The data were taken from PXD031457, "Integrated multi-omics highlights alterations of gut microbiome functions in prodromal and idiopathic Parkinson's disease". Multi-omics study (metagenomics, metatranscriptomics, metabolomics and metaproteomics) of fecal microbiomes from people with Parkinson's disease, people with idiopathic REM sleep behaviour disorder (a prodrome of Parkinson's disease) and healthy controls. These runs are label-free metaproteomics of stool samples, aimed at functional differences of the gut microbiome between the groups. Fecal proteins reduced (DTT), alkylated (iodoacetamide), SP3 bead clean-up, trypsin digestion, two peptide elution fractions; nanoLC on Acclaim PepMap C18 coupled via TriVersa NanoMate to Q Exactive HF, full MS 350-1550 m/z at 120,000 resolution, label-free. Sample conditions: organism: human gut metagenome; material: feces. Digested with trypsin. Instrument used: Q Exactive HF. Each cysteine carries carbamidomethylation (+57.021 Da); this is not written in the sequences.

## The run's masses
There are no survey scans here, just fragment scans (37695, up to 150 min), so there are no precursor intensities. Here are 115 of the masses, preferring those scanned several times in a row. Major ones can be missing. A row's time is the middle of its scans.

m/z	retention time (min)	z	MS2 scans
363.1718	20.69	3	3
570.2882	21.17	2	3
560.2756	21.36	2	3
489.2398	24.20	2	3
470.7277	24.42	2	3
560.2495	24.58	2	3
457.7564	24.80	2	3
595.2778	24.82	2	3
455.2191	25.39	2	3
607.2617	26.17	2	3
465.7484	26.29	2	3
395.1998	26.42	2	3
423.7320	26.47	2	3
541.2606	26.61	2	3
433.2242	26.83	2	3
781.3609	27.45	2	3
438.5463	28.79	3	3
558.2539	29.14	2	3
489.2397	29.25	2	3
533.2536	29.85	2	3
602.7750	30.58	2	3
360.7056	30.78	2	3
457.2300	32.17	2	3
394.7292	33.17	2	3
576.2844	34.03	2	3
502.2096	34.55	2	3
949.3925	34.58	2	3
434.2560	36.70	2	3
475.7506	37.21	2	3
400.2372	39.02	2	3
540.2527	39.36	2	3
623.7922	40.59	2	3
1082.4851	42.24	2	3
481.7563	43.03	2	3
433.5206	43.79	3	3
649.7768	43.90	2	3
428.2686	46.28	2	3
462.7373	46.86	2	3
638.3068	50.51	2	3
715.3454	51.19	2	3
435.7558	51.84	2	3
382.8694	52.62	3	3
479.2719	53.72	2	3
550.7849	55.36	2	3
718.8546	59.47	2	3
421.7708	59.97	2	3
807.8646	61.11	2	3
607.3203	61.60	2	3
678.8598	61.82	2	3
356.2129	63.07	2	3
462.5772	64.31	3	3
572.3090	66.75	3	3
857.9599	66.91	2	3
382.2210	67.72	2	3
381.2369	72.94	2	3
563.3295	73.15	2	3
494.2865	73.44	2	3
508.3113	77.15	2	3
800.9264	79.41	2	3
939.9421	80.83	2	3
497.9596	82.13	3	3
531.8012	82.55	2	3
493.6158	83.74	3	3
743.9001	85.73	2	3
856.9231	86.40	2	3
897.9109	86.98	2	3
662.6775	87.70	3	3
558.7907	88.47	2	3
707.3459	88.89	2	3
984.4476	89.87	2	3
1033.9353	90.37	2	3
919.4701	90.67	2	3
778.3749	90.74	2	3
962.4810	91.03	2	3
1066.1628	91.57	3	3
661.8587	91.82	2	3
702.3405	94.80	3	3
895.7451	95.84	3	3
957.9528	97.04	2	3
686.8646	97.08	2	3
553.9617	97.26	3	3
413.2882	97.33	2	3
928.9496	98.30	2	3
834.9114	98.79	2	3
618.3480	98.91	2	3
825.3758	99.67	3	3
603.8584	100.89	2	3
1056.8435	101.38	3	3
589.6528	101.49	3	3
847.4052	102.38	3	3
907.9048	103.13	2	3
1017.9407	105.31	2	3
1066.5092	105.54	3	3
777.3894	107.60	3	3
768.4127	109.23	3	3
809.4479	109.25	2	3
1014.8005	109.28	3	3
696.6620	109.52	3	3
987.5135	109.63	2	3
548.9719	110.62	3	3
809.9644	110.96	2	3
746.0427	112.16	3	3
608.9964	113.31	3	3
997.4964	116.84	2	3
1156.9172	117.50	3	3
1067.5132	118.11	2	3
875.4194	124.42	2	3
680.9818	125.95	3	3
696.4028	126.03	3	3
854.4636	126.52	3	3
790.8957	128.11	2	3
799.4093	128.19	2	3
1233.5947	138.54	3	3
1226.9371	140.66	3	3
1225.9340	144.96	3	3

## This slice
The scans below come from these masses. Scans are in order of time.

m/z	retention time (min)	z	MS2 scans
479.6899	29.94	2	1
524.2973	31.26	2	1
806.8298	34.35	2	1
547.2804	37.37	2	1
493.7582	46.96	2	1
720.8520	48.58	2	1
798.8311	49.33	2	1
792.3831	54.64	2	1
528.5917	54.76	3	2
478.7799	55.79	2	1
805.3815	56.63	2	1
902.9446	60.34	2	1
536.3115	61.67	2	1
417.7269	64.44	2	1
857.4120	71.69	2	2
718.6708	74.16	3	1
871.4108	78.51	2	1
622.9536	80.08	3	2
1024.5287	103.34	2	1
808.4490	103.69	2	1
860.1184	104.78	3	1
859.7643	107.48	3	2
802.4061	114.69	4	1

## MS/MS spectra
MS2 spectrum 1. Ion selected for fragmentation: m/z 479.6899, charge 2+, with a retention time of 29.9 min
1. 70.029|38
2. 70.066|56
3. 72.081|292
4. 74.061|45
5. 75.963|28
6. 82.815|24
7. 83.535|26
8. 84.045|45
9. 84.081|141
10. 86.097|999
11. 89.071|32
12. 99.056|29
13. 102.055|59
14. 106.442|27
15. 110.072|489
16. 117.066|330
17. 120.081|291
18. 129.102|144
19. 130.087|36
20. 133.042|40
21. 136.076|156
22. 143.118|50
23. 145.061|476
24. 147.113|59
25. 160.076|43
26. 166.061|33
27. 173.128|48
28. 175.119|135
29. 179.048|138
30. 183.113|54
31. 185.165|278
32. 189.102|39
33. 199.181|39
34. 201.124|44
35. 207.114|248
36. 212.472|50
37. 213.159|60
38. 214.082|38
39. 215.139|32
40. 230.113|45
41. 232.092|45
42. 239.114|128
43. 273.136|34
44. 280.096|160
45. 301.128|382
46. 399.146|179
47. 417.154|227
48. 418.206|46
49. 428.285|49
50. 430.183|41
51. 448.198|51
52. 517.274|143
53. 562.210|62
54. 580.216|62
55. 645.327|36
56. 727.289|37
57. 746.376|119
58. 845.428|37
Annotation: 179.048 (y1 +C) | 280.096 (y2 +T) | 417.154 (y3 +H) | 580.216 (y4 +Y) | 727.289 (y5 +F) | 145.061 (b2 +SG) | 232.092 (b3 +S) | 399.146 (y3-H2O) | 562.210 (y4-H2O) | 214.082 (b3-H2O) | 117.066 (a2) | 448.198 (int(FYH)) | 74.061 (imm(T)) | 110.072 (imm(H)) | 120.081 (imm(F)) | 133.042 (imm(C(cam))) | 136.076 (imm(Y))
Possible identities:
* SGSFYHTC | 0.99

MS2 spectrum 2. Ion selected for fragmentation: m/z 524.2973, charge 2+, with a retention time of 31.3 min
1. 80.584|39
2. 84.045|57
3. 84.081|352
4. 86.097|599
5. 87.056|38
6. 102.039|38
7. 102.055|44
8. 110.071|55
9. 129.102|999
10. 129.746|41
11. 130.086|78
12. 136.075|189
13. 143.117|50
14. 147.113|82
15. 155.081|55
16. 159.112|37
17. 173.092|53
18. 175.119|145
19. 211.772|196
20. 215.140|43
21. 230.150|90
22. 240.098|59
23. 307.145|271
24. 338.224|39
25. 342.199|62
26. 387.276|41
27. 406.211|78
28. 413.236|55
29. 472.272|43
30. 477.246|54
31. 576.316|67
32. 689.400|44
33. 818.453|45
Annotation: 147.113 (y1 +K) | 307.145 (y2 +C) | 406.211 (y3 +V) | 477.246 (y4 +A) | 576.316 (y5 +V) | 689.400 (y6 +L) | 818.453 (y7 +E) | 230.150 (b2 +TK) | 472.272 (b4 +EL) | 129.102 (y1-H2O) | 130.086 (y1-NH3) | 342.199 (int(ELV)) | 413.236 (int(ELVA)) | 84.045 (imm(E-H2O)) | 84.081 (imm(K-NH3)) | 86.097 (imm(L/I)) | 102.055 (imm(E))
Possible identities:
* TKELVAVCK | 0.99

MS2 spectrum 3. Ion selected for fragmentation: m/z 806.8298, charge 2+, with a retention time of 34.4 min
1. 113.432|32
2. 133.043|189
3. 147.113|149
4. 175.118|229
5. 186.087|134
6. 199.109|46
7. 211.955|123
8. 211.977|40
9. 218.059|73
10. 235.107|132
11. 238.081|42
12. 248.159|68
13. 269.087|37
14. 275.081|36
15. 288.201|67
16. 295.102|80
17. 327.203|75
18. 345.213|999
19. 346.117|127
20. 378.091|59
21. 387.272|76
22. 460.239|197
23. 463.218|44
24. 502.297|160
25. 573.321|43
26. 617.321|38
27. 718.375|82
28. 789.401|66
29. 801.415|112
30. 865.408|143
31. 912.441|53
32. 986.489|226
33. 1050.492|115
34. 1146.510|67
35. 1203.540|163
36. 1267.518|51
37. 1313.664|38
Annotation: 175.118 (y1 +R) | 288.201 (y2 +I) | 387.272 (y3 +V) | 502.297 (y4 +D) | 617.321 (y5 +D) | 718.375 (y6 +T) | 865.408 (y7 +M(ox)) | 1050.492 (y9 +GQ) | 1267.518 (y11 +GC) | 186.087 (b2 +AN) | 346.117 (b3 +C) | 986.489 (y9-CH4SO) | 1203.540 (y11-CH4SO) | 275.081 (int(GCG)) | 378.091 (int(CGC)) | 133.043 (imm(C(cam)))
Possible identities:
* ANCGCGQM(ox)TDDVIR | 0.99

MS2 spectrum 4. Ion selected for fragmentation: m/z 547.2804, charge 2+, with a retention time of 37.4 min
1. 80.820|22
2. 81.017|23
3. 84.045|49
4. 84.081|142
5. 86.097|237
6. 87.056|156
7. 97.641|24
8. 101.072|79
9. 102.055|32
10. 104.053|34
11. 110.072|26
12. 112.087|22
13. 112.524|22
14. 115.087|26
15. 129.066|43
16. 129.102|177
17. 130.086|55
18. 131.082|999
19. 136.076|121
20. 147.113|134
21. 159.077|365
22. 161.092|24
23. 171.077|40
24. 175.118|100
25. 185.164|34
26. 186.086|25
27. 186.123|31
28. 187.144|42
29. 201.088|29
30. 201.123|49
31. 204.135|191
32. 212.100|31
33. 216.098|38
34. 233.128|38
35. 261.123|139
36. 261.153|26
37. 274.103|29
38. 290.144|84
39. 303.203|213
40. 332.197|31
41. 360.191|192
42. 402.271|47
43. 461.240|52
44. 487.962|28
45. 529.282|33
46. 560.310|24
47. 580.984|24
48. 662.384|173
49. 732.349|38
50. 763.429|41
Annotation: 147.113 (y1 +K) | 204.135 (y2 +G) | 303.203 (y3 +V) | 402.271 (y4 +V) | 662.384 (y6 +PY) | 763.429 (y7 +T) | 159.077 (b2 +SA) | 216.098 (b3 +G) | 129.102 (y1-H2O) | 130.086 (y1-NH3) | 186.123 (y2-H2O) | 131.082 (a2) | 101.072 (int(AG-CO)) | 129.066 (int(AG)) | 233.128 (int(PY-CO)) | 261.123 (int(PY)) | 274.103 (int(GDT)) | 360.191 (int(PYV)) | 461.240 (int(TPYV)) | 84.081 (imm(K-NH3)) | 136.076 (imm(Y))
Possible identities:
* SAGDTPYVVGK | 0.99

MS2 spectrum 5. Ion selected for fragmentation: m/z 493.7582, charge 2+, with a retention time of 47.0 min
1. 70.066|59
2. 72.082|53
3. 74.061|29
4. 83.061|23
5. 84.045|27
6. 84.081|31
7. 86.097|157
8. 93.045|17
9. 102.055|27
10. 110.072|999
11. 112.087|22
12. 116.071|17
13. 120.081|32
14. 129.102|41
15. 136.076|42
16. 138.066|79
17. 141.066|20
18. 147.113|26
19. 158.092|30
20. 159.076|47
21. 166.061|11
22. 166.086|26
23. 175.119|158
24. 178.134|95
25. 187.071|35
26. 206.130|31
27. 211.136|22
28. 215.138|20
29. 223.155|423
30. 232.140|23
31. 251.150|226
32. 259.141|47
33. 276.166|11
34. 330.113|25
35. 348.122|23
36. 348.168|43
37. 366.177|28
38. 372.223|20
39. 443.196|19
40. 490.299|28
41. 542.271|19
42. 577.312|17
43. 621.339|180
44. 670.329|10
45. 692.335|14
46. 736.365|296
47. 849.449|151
Annotation: 175.119 (y1 +R) | 276.166 (y2 +T) | 490.299 (y4 +TL) | 621.339 (y5 +M) | 736.365 (y6 +D) | 849.449 (y7 +L) | 251.150 (b2 +HL) | 366.177 (b3 +D) | 158.092 (y1-NH3) | 259.141 (y2-NH3) | 372.223 (y3-NH3) | 348.168 (b3-H2O) | 223.155 (a2) | 215.138 (int(TL)) | 330.113 (int(DMT-H2O)) | 348.122 (int(DMT)) | 74.061 (imm(T)) | 86.097 (imm(L/I)) | 110.072 (imm(H)) | 112.087 (imm(R-NH3))
Possible identities:
* HLDMTLTR | 0.99

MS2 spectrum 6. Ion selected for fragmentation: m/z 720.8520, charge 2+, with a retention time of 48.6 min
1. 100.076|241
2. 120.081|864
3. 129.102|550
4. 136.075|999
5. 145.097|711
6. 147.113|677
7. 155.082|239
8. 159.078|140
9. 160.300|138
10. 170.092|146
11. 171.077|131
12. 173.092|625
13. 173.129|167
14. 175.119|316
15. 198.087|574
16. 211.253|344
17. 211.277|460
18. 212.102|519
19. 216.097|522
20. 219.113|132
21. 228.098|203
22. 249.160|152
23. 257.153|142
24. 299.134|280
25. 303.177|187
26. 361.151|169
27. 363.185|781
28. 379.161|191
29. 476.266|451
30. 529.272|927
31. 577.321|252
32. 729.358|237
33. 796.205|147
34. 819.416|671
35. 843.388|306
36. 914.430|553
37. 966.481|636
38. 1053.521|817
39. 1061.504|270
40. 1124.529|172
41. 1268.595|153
Annotation: 147.113 (y1 +K) | 363.185 (y3 +SE) | 476.266 (y4 +L) | 577.321 (y5 +T) | 819.416 (y7 +NQ) | 966.481 (y8 +F) | 1053.521 (y9 +S) | 1268.595 (y12 +GSA) | 173.092 (b2 +AT) | 129.102 (y1-H2O) | 155.082 (b2-H2O) | 212.102 (b3-H2O) | 299.134 (b4-H2O) | 1061.504 (b11-NH3) | 145.097 (a2) | 198.087 (int(GSA-H2O)) | 216.097 (int(GSA)) | 120.081 (imm(F))
Possible identities:
* ATGSASFNQTLSEK | 0.99

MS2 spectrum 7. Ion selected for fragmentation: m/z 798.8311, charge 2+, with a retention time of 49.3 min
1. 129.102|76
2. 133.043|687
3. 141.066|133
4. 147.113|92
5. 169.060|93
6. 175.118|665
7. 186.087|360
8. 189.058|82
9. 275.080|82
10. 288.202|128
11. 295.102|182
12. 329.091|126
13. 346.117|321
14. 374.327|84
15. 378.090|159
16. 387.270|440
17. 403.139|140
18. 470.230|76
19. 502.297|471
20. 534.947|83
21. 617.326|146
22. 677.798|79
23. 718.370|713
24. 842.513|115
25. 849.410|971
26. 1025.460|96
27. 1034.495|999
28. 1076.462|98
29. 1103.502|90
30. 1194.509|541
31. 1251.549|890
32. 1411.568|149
Against scan 3, this peptide measures about 16.00 Da lighter. Recurring here: scan 3's b2, b3, y1, y2, y3, y4, y5 and y6. Moved by the same mass: that scan's y7 to 849.410, y9 to 1034.495.
Annotation: 175.118 (y1 +R) | 288.202 (y2 +I) | 387.270 (y3 +V) | 502.297 (y4 +D) | 617.326 (y5 +D) | 718.370 (y6 +T) | 849.410 (y7 +M) | 1034.495 (y9 +GQ) | 1194.509 (y10 +C) | 1251.549 (y11 +G) | 1411.568 (y12 +C) | 186.087 (b2 +AN) | 346.117 (b3 +C) | 403.139 (b4 +G) | 169.060 (b2-NH3) | 329.091 (b3-NH3) | 275.080 (int(NC)) | 378.090 (int(CGC)) | 133.043 (imm(C(cam)))
Possible identities:
* ANCGCGQMTDDVIR | 0.99

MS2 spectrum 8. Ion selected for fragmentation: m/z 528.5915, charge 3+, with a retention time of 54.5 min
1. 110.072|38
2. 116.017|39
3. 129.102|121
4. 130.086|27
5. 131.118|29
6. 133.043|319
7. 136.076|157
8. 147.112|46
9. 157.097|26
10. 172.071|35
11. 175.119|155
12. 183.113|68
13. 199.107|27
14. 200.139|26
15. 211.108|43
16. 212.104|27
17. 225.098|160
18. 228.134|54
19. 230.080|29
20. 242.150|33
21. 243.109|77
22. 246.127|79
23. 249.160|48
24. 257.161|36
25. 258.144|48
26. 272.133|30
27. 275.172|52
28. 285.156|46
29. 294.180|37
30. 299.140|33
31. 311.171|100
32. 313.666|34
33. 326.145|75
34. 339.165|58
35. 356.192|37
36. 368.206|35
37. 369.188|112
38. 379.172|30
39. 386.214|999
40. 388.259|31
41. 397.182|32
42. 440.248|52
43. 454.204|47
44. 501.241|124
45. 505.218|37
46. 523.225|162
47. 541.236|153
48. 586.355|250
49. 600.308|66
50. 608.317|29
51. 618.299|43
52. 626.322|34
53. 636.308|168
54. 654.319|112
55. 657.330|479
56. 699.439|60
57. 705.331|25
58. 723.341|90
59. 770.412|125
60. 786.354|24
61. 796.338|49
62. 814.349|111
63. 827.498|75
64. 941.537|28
Annotation: 175.119 (y1 +R) | 386.214 (y3 +PN) | 501.241 (y4 +D) | 600.308 (y5 +V) | 657.330 (y6 +G) | 770.412 (y7 +I) | 225.098 (b2 +SH) | 326.145 (b3 +T) | 397.182 (b4 +A) | 454.204 (b5 +G) | 541.236 (b6 +S) | 654.319 (b7 +L) | 814.349 (b8 +C) | 705.331 (b14²⁺) | 272.133 (y2-NH3) | 368.206 (y3-H2O) | 369.188 (y3-NH3) | 379.172 (b4-H2O) | 523.225 (b6-H2O) | 636.308 (b7-H2O) | 796.338 (b8-H2O) | 626.322 (a7) | 786.354 (a8) | 129.102 (int(GV-CO)) | 157.097 (int(GV)) | 212.104 (int(PN)) | 258.144 (int(GSL)) | 110.072 (imm(H)) | 133.043 (imm(C(cam)))
Possible identities:
* SHTAGSLCIGVDPNR | 0.99

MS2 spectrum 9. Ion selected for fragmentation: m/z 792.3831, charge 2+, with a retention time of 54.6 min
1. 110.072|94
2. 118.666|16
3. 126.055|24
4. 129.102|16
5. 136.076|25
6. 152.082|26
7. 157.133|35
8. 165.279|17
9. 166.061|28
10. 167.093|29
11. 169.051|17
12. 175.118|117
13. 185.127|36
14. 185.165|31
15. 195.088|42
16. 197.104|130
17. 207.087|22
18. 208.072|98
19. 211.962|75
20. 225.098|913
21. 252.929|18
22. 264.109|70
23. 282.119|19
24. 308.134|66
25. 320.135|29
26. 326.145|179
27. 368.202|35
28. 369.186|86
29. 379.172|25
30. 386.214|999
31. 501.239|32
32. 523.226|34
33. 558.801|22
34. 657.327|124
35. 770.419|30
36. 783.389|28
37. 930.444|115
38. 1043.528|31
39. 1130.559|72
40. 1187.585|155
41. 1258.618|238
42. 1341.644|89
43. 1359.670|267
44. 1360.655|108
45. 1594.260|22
The same neutral mass as scan 8, in a different charge state and at about the same time. Shared peaks include scan 8's b2, b3, y1, y3, y4, y6 and y7.
Annotation: 175.118 (y1 +R) | 386.214 (y3 +PN) | 501.239 (y4 +D) | 657.327 (y6 +GV) | 770.419 (y7 +I) | 930.444 (y8 +C) | 1043.528 (y9 +L) | 1130.559 (y10 +S) | 1187.585 (y11 +G) | 1258.618 (y12 +A) | 1359.670 (y13 +T) | 225.098 (b2 +SH) | 326.145 (b3 +T) | 368.202 (y3-H2O) | 369.186 (y3-NH3) | 1341.644 (y13-H2O) | 207.087 (b2-H2O) | 308.134 (b3-H2O) | 379.172 (b4-H2O) | 523.226 (b6-H2O) | 197.104 (a2) | 110.072 (imm(H))
Possible identities:
* SHTAGSLCIGVDPNR | 0.99

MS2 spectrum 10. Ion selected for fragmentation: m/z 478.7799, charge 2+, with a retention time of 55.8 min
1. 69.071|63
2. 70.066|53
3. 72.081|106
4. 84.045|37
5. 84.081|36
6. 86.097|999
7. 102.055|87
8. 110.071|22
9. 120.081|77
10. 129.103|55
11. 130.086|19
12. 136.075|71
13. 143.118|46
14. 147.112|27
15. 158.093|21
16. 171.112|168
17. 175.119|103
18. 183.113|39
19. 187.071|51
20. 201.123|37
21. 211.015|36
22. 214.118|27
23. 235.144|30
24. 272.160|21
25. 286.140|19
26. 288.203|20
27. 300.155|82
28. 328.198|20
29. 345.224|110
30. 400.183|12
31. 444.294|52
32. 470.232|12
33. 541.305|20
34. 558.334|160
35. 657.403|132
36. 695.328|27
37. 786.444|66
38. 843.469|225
Annotation: 175.119 (y1 +R) | 288.203 (y2 +L) | 345.224 (y3 +G) | 444.294 (y4 +V) | 558.334 (y5 +N) | 657.403 (y6 +V) | 786.444 (y7 +E) | 843.469 (y8 +G) | 171.112 (b2 +IG) | 300.155 (b3 +E) | 158.093 (y1-NH3) | 328.198 (y3-NH3) | 541.305 (y5-NH3) | 143.118 (a2) | 272.160 (a3) | 187.071 (int(GE)) | 214.118 (int(VN)) | 286.140 (int(GEV)) | 400.183 (int(GEVN)) | 72.081 (imm(V)) | 84.045 (imm(E-H2O)) | 86.097 (imm(L/I)) | 102.055 (imm(E))
Possible identities:
* IGEVNVGLR | 0.99

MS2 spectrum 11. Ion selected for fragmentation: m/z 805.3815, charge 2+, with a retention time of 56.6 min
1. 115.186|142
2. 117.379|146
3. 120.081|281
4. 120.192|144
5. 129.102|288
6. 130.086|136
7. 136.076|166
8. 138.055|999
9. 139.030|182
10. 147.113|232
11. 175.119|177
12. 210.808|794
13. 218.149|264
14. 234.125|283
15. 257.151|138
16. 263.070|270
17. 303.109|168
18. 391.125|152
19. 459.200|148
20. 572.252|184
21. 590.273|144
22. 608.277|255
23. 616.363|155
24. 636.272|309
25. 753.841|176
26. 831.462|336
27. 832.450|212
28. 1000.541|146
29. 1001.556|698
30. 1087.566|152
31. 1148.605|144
Annotation: 147.113 (y1 +K) | 218.149 (y2 +A) | 616.363 (y6) | 831.462 (y8 +SQ) | 1001.556 (y10 +GL) | 1148.605 (y11 +M(ox)) | 391.125 (b4) | 129.102 (y1-H2O) | 130.086 (y1-NH3)
Possible identities:
* AM(ox)GDAM(ox)GLSQADVIAK | 0.90

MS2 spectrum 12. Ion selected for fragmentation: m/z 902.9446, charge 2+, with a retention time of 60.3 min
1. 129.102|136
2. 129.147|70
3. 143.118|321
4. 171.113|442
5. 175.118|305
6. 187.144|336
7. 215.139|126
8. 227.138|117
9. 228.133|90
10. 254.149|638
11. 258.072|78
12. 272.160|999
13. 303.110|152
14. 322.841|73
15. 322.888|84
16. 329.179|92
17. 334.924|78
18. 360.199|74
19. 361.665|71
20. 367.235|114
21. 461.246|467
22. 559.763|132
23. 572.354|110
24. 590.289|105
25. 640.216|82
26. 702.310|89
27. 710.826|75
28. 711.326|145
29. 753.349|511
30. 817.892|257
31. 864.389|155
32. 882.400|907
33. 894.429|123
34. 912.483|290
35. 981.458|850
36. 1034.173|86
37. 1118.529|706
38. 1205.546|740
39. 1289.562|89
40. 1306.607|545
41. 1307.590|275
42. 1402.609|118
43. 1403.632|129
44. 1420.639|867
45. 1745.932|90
Annotation: 175.118 (y1 +R) | 360.199 (y3 +AN) | 461.246 (y4 +T) | 590.289 (y5 +Q(deam)) | 753.349 (y6 +Y) | 882.400 (y7 +E) | 981.458 (y8 +V) | 1118.529 (y9 +H) | 559.763 (y9²⁺) | 1205.546 (y10 +S) | 1306.607 (y11 +T) | 1420.639 (y12 +N) | 710.826 (y12²⁺) | 817.892 (y14²⁺ +TI) | 171.113 (b2 +GI) | 272.160 (b3 +T) | 864.389 (y7-H2O) | 1289.562 (y11-NH3) | 1403.632 (y12-NH3) | 702.310 (y12-NH3²⁺) | 254.149 (b3-H2O) | 367.235 (b4-H2O) | 143.118 (a2) | 894.429 (precursor-NH3²⁺) | 187.144 (int(IT-CO)) | 215.139 (int(IT)) | 228.133 (int(IN)) | 329.179 (int(TIN))
Possible identities:
* GITINTSHVEYQ(deam)TANR | 0.98

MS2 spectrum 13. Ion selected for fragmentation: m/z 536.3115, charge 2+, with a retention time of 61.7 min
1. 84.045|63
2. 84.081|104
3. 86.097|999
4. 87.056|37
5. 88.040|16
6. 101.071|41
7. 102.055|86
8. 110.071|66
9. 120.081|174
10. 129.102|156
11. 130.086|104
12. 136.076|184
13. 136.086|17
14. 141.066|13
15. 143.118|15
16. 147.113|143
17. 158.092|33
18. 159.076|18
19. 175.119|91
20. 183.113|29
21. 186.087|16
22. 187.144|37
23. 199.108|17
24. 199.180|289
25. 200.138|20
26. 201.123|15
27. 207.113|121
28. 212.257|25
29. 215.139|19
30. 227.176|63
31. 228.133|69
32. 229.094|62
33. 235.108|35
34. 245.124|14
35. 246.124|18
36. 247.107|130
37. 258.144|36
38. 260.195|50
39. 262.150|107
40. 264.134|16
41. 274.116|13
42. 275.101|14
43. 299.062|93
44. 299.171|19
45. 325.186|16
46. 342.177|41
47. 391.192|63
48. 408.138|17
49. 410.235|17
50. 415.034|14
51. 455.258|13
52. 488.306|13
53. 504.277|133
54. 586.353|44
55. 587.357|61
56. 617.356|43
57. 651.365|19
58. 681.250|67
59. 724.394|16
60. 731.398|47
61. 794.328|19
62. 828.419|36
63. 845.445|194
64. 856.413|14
Annotation: 175.119 (y1 +R) | 262.150 (y2 +S) | 391.192 (y3 +E) | 504.277 (y4 +I) | 617.356 (y5 +I) | 731.398 (y6 +N) | 845.445 (y7 +N) | 227.176 (b2 +LI) | 455.258 (b4 +NN) | 158.092 (y1-NH3) | 245.124 (y2-NH3) | 828.419 (y7-NH3) | 199.180 (a2) | 200.138 (int(IN-CO)) | 228.133 (int(IN)) | 229.094 (int(NN)) | 342.177 (int(INN)) | 84.045 (imm(E-H2O)) | 86.097 (imm(L/I)) | 87.056 (imm(N)) | 102.055 (imm(E))
Possible identities:
* LINNIIESR | 0.99

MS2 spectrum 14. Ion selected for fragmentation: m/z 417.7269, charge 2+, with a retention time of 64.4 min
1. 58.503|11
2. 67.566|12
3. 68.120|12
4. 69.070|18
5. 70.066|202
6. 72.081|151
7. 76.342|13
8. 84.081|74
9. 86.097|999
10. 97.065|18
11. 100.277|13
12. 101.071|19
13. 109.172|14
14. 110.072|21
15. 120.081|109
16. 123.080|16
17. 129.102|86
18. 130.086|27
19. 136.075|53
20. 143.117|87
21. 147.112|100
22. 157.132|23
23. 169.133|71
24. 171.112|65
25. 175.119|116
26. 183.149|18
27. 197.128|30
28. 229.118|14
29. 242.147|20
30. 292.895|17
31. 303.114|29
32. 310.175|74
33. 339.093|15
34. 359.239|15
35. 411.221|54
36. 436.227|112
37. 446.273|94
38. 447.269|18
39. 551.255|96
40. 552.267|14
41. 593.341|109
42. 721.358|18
Annotation: -
Possible identities: unidentified

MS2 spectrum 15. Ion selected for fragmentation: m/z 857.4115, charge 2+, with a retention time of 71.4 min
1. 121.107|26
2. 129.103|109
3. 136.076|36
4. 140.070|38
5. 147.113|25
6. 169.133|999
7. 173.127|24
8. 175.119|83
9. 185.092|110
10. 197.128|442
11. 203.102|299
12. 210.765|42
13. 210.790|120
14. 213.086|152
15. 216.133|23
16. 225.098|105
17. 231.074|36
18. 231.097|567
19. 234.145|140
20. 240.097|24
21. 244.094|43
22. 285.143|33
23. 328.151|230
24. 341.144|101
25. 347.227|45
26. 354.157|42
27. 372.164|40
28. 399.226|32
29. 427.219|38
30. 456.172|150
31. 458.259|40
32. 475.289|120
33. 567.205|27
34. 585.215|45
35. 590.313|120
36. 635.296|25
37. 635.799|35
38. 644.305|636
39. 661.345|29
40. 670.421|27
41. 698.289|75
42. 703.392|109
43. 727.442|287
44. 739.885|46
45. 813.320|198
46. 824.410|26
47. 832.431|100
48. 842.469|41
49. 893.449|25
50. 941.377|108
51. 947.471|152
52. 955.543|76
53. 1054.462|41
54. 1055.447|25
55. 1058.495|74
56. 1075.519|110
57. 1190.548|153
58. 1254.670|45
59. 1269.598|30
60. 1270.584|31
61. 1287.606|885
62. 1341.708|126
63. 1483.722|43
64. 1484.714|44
Annotation: 147.113 (y1 +K) | 234.145 (y2 +S) | 347.227 (y3 +L) | 475.289 (y4 +Q) | 590.313 (y5 +D) | 703.392 (y6 +L) | 832.431 (y7 +E) | 947.471 (y8 +D) | 1075.519 (y9 +Q) | 1190.548 (y10 +D) | 1287.606 (y11 +P) | 644.305 (y11²⁺) | 1483.722 (y13 +PV) | 231.097 (b2 +TE) | 328.151 (b3 +P) | 427.219 (b4 +V) | 129.103 (y1-H2O) | 216.133 (y2-H2O) | 458.259 (y4-NH3) | 1058.495 (y9-NH3) | 1269.598 (y11-H2O) | 1270.584 (y11-NH3) | 635.296 (y11-H2O²⁺) | 635.799 (y11-NH3²⁺) | 213.086 (b2-H2O) | 203.102 (a2) | 399.226 (a4) | 169.133 (int(PV-CO)) | 197.128 (int(PV)) | 244.094 (int(DQ)) | 341.144 (int(PDQ)) | 456.172 (int(PDQD)) | 585.215 (int(PDQDE)) | 1484.714 (y13 iso1)
Possible identities:
* TEPVPDQDELDQLSK | 0.99
Probable second peptide in the scan: FSHSGNQLDGPITALR/2 at m/z 856.94, with 175.119 (y1) | 372.164 (b3) | 670.421 (y6) | 727.442 (y7) | 842.469 (y8) | 1254.670 (y12) | 1341.708 (y13)

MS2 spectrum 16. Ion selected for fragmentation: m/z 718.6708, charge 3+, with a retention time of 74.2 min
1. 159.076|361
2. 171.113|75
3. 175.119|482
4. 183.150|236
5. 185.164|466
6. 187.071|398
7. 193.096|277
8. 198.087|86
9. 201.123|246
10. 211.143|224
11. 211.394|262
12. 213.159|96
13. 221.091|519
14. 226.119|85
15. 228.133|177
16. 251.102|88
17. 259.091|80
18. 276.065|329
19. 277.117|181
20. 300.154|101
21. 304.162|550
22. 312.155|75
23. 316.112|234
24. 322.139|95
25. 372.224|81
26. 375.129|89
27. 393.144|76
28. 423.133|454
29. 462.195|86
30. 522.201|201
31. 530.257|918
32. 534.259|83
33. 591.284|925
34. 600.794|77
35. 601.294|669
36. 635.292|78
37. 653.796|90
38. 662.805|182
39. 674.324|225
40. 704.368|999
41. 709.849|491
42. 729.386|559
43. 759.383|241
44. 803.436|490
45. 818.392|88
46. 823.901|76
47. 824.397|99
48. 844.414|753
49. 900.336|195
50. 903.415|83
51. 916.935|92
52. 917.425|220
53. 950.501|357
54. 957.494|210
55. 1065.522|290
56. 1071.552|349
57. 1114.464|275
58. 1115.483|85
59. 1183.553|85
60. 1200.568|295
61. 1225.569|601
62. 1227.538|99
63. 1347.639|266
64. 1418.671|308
Annotation: 175.119 (y1 +R) | 304.162 (y2 +E) | 530.257 (y4 +PE) | 601.294 (y5 +A) | 729.386 (y6 +K) | 844.414 (y7 +D) | 957.494 (y8 +I) | 1071.552 (y9 +N) | 1200.568 (y10 +E) | 600.794 (y10²⁺) | 1347.639 (y11 +F) | 674.324 (y11²⁺) | 1418.671 (y12 +A) | 709.849 (y12²⁺) | 759.383 (y13²⁺ +V) | 823.901 (y14²⁺ +E) | 916.935 (y16²⁺ +GE) | 221.091 (b2 +YG) | 322.139 (b3 +T) | 1183.553 (y10-NH3) | 193.096 (a2) | 159.076 (int(GT)) | 171.113 (int(VA)) | 187.071 (int(GE)) | 228.133 (int(NI)) | 259.091 (int(EE)) | 277.117 (int(FE)) | 300.154 (int(EVA)) | 316.112 (int(GEE)) | 462.195 (int(AFEN)) | 824.397 (y14²⁺ iso1)
Possible identities:
* YGTGEEVAFENIDKAPEER | 0.99

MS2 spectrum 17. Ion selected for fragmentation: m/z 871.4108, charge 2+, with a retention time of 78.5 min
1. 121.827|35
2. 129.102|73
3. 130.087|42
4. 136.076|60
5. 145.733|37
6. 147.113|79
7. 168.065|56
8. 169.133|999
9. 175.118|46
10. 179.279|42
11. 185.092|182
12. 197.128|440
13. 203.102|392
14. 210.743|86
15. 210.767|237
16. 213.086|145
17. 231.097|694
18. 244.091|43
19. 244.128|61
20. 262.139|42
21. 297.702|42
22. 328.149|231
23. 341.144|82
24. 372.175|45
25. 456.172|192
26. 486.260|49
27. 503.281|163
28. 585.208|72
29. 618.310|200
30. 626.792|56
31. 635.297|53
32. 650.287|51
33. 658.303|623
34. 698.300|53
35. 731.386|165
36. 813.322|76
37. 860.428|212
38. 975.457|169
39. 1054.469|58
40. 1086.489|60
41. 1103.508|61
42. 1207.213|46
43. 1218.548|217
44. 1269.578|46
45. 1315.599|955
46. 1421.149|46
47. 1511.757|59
Against scan 15, this peptide measures about 28.00 Da heavier. Shared peaks include that scan's b2, b3 and y1. Shifted by that mass: that scan's y2 to 262.139, y4 to 503.281, y5 to 618.310, y6 to 731.386, y7 to 860.428.
Annotation: 147.113 (y1 +K) | 262.139 (y2 +S(fo)) | 503.281 (y4 +QL) | 618.310 (y5 +D) | 731.386 (y6 +L) | 860.428 (y7 +E) | 975.457 (y8 +D) | 1103.508 (y9 +Q) | 1218.548 (y10 +D) | 1315.599 (y11 +P) | 658.303 (y11²⁺) | 231.097 (b2 +TE) | 328.149 (b3 +P) | 129.102 (y1-H2O) | 130.087 (y1-NH3) | 244.128 (y2-H2O) | 486.260 (y4-NH3) | 1086.489 (y9-NH3) | 213.086 (b2-H2O) | 203.102 (a2) | 169.133 (int(PV-CO)) | 197.128 (int(PV)) | 244.091 (int(DQ)) | 341.144 (int(PDQ)) | 456.172 (int(PDQD)) | 698.300 (int(PDQDEL))
Possible identities:
* TEPVPDQDELDQLS(fo)K | 0.90

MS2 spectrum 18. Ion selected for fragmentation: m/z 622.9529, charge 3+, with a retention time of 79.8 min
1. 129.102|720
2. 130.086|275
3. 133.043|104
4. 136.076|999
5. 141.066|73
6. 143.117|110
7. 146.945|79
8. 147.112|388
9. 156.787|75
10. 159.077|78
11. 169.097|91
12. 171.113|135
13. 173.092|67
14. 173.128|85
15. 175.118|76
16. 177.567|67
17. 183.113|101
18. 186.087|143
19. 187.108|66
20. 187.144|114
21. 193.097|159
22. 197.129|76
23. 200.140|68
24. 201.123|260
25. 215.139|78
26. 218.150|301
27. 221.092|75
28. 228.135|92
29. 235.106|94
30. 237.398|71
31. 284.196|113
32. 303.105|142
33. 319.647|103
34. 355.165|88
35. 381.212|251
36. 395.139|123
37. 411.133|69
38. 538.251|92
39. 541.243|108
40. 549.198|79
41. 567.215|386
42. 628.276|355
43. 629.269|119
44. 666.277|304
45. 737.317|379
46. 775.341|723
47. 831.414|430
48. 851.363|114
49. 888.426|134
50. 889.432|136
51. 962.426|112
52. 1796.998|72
Annotation: 147.112 (y1 +K) | 218.150 (y2 +A) | 381.212 (y3 +Y) | 541.243 (y4 +C) | 628.276 (y5 +S) | 775.341 (y6 +F) | 888.426 (y7 +L) | 567.215 (b5) | 666.277 (b6 +V) | 737.317 (b7 +A) | 851.363 (b8 +N) | 129.102 (y1-H2O) | 130.086 (y1-NH3) | 200.140 (y2-H2O) | 201.123 (y2-NH3) | 159.077 (a2) | 143.117 (int(VA-CO)) | 171.113 (int(VA)) | 186.087 (int(AN)) | 235.106 (int(FS)) | 395.139 (int(FSC)) | 411.133 (int(SCY)) | 133.043 (imm(C(cam))) | 136.076 (imm(Y)) | 889.432 (y7 iso1)
Possible identities:
* ADHQDVANQLFSCYAK | 0.99

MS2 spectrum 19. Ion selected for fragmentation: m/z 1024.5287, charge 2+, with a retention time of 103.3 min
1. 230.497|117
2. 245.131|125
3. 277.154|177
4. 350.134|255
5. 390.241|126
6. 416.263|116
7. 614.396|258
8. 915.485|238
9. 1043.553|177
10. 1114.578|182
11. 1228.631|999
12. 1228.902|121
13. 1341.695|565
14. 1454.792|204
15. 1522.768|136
Annotation: 416.263 (y4) | 614.396 (y6 +VV) | 915.485 (y9 +GED) | 1043.553 (y10 +Q) | 1114.578 (y11 +A) | 1228.631 (y12 +N) | 1341.695 (y13 +I) | 1454.792 (y14 +L)
Possible identities:
* LM(ox)GEFLINAQGEDVVAGVR(me) | 0.35
* something unlisted | 0.65

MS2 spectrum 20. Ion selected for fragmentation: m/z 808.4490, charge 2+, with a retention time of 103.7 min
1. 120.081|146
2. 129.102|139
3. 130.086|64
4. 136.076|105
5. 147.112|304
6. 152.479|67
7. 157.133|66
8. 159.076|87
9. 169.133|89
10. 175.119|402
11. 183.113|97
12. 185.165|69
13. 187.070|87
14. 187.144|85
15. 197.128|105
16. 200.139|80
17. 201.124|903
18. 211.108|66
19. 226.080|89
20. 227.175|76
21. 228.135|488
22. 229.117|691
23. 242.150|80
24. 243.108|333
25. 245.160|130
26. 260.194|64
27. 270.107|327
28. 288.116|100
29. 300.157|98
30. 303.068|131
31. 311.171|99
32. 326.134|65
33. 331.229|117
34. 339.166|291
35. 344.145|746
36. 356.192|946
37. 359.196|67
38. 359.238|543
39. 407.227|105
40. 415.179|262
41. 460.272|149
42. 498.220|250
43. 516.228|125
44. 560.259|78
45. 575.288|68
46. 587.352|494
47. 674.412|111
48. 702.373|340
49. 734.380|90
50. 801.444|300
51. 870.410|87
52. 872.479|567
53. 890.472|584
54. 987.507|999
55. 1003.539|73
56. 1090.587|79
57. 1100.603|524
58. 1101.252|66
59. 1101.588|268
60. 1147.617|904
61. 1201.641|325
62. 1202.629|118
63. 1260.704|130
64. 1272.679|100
Annotation: -
Possible identities: not identified

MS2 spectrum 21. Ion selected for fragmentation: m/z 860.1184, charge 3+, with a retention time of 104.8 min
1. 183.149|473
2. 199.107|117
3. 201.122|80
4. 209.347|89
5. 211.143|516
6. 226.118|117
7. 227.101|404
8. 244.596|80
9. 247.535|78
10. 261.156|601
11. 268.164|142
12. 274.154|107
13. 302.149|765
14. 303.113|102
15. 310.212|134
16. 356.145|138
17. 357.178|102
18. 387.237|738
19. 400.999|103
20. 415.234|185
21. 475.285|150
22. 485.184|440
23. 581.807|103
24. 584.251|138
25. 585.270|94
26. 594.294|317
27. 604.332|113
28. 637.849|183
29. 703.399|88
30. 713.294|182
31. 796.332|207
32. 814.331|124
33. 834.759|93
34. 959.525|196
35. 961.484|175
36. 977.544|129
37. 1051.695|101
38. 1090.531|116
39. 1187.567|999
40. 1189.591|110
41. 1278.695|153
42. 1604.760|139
Annotation: 261.156 (y2 +NK) | 475.285 (y4 +TI) | 604.332 (y5 +E) | 703.399 (y6 +V) | 961.484 (y8 +EE) | 1090.531 (y9 +Q(deam)) | 1187.567 (y10 +P) | 594.294 (y10²⁺) | 1604.760 (y15) | 211.143 (b2 +LP) | 268.164 (b3 +G) | 415.234 (b4 +F) | 637.849 (b13-H2O²⁺) | 183.149 (a2) | 387.237 (a4) | 199.107 (int(PQ(deam)-CO)) | 227.101 (int(PQ(deam))) | 302.149 (int(PGF)) | 310.212 (int(PIV)) | 356.145 (int(PQ(deam)E)) | 713.294 (int(PQ(deam)EEVE))
Possible identities:
* LPGFPIVLHGSSSVPQ(deam)EEVETINK | 0.90

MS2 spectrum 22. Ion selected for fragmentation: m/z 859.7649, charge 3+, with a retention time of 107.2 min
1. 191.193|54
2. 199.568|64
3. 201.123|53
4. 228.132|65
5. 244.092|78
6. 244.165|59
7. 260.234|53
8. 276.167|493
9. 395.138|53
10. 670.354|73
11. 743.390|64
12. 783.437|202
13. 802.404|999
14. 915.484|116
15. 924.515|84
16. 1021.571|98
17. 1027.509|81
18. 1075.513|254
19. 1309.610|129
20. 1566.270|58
Annotation: 276.167 (y2 +TR) | 802.404 (y8) | 915.484 (y9 +I) | 1075.513 (y10 +C) | 1309.610 (y12 +SF) | 670.354 (b8) | 783.437 (b9 +I) | 244.092 (int(GEG)) | 395.138 (int(SFC))
Possible identities:
* KAADAAAAIGEGLQSFCIPGSVADTR at M+1 | 0.90

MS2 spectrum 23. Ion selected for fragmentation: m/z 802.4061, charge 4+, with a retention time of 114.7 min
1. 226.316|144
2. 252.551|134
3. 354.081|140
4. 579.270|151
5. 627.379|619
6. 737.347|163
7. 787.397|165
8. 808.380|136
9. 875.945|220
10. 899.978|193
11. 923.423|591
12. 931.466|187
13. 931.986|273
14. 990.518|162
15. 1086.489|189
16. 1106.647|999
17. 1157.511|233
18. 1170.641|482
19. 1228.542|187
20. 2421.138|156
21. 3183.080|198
Annotation: 627.379 (y5) | 1170.641 (y10) | 875.945 (y15²⁺) | 737.347 (b7) | 808.380 (b8 +A) | 923.423 (b9 +D) | 1086.489 (b10 +Y) | 1157.511 (b11 +A) | 579.270 (b11²⁺) | 1228.542 (b12 +A) | 1106.647 (y10-CH4SO) | 931.466 (y16-NH3²⁺)
Possible identities:
* GSNLHDLADYAAVQINDTHPSM(ox)VIPELIR at M+1 | 0.85
* something unlisted | 0.15

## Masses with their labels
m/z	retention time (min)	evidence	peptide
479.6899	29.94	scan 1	SGSFYHTC
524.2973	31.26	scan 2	TKELVAVCK
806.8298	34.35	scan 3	ANCGCGQM(ox)TDDVIR
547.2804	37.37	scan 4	SAGDTPYVVGK
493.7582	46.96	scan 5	HLDMTLTR
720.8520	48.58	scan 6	ATGSASFNQTLSEK
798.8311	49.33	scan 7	ANCGCGQMTDDVIR
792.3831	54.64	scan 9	SHTAGSLCIGVDPNR
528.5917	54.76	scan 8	SHTAGSLCIGVDPNR
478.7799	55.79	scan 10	IGEVNVGLR
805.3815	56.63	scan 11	AM(ox)GDAM(ox)GLSQADVIAK
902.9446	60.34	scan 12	GITINTSHVEYQ(deam)TANR
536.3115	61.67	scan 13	LINNIIESR
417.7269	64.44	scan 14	unlabelled
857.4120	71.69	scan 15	TEPVPDQDELDQLSK
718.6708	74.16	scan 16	YGTGEEVAFENIDKAPEER
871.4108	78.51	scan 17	TEPVPDQDELDQLS(fo)K
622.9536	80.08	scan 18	ADHQDVANQLFSCYAK
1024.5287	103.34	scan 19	LM(ox)GEFLINAQGEDVVAGVR(me) (only a guess)
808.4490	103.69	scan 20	unlabelled
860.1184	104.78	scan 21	LPGFPIVLHGSSSVPQ(deam)EEVETINK
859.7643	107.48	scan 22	KAADAAAAIGEGLQSFCIPGSVADTR at M+1
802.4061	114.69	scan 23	GSNLHDLADYAAVQINDTHPSM(ox)VIPELIR at M+1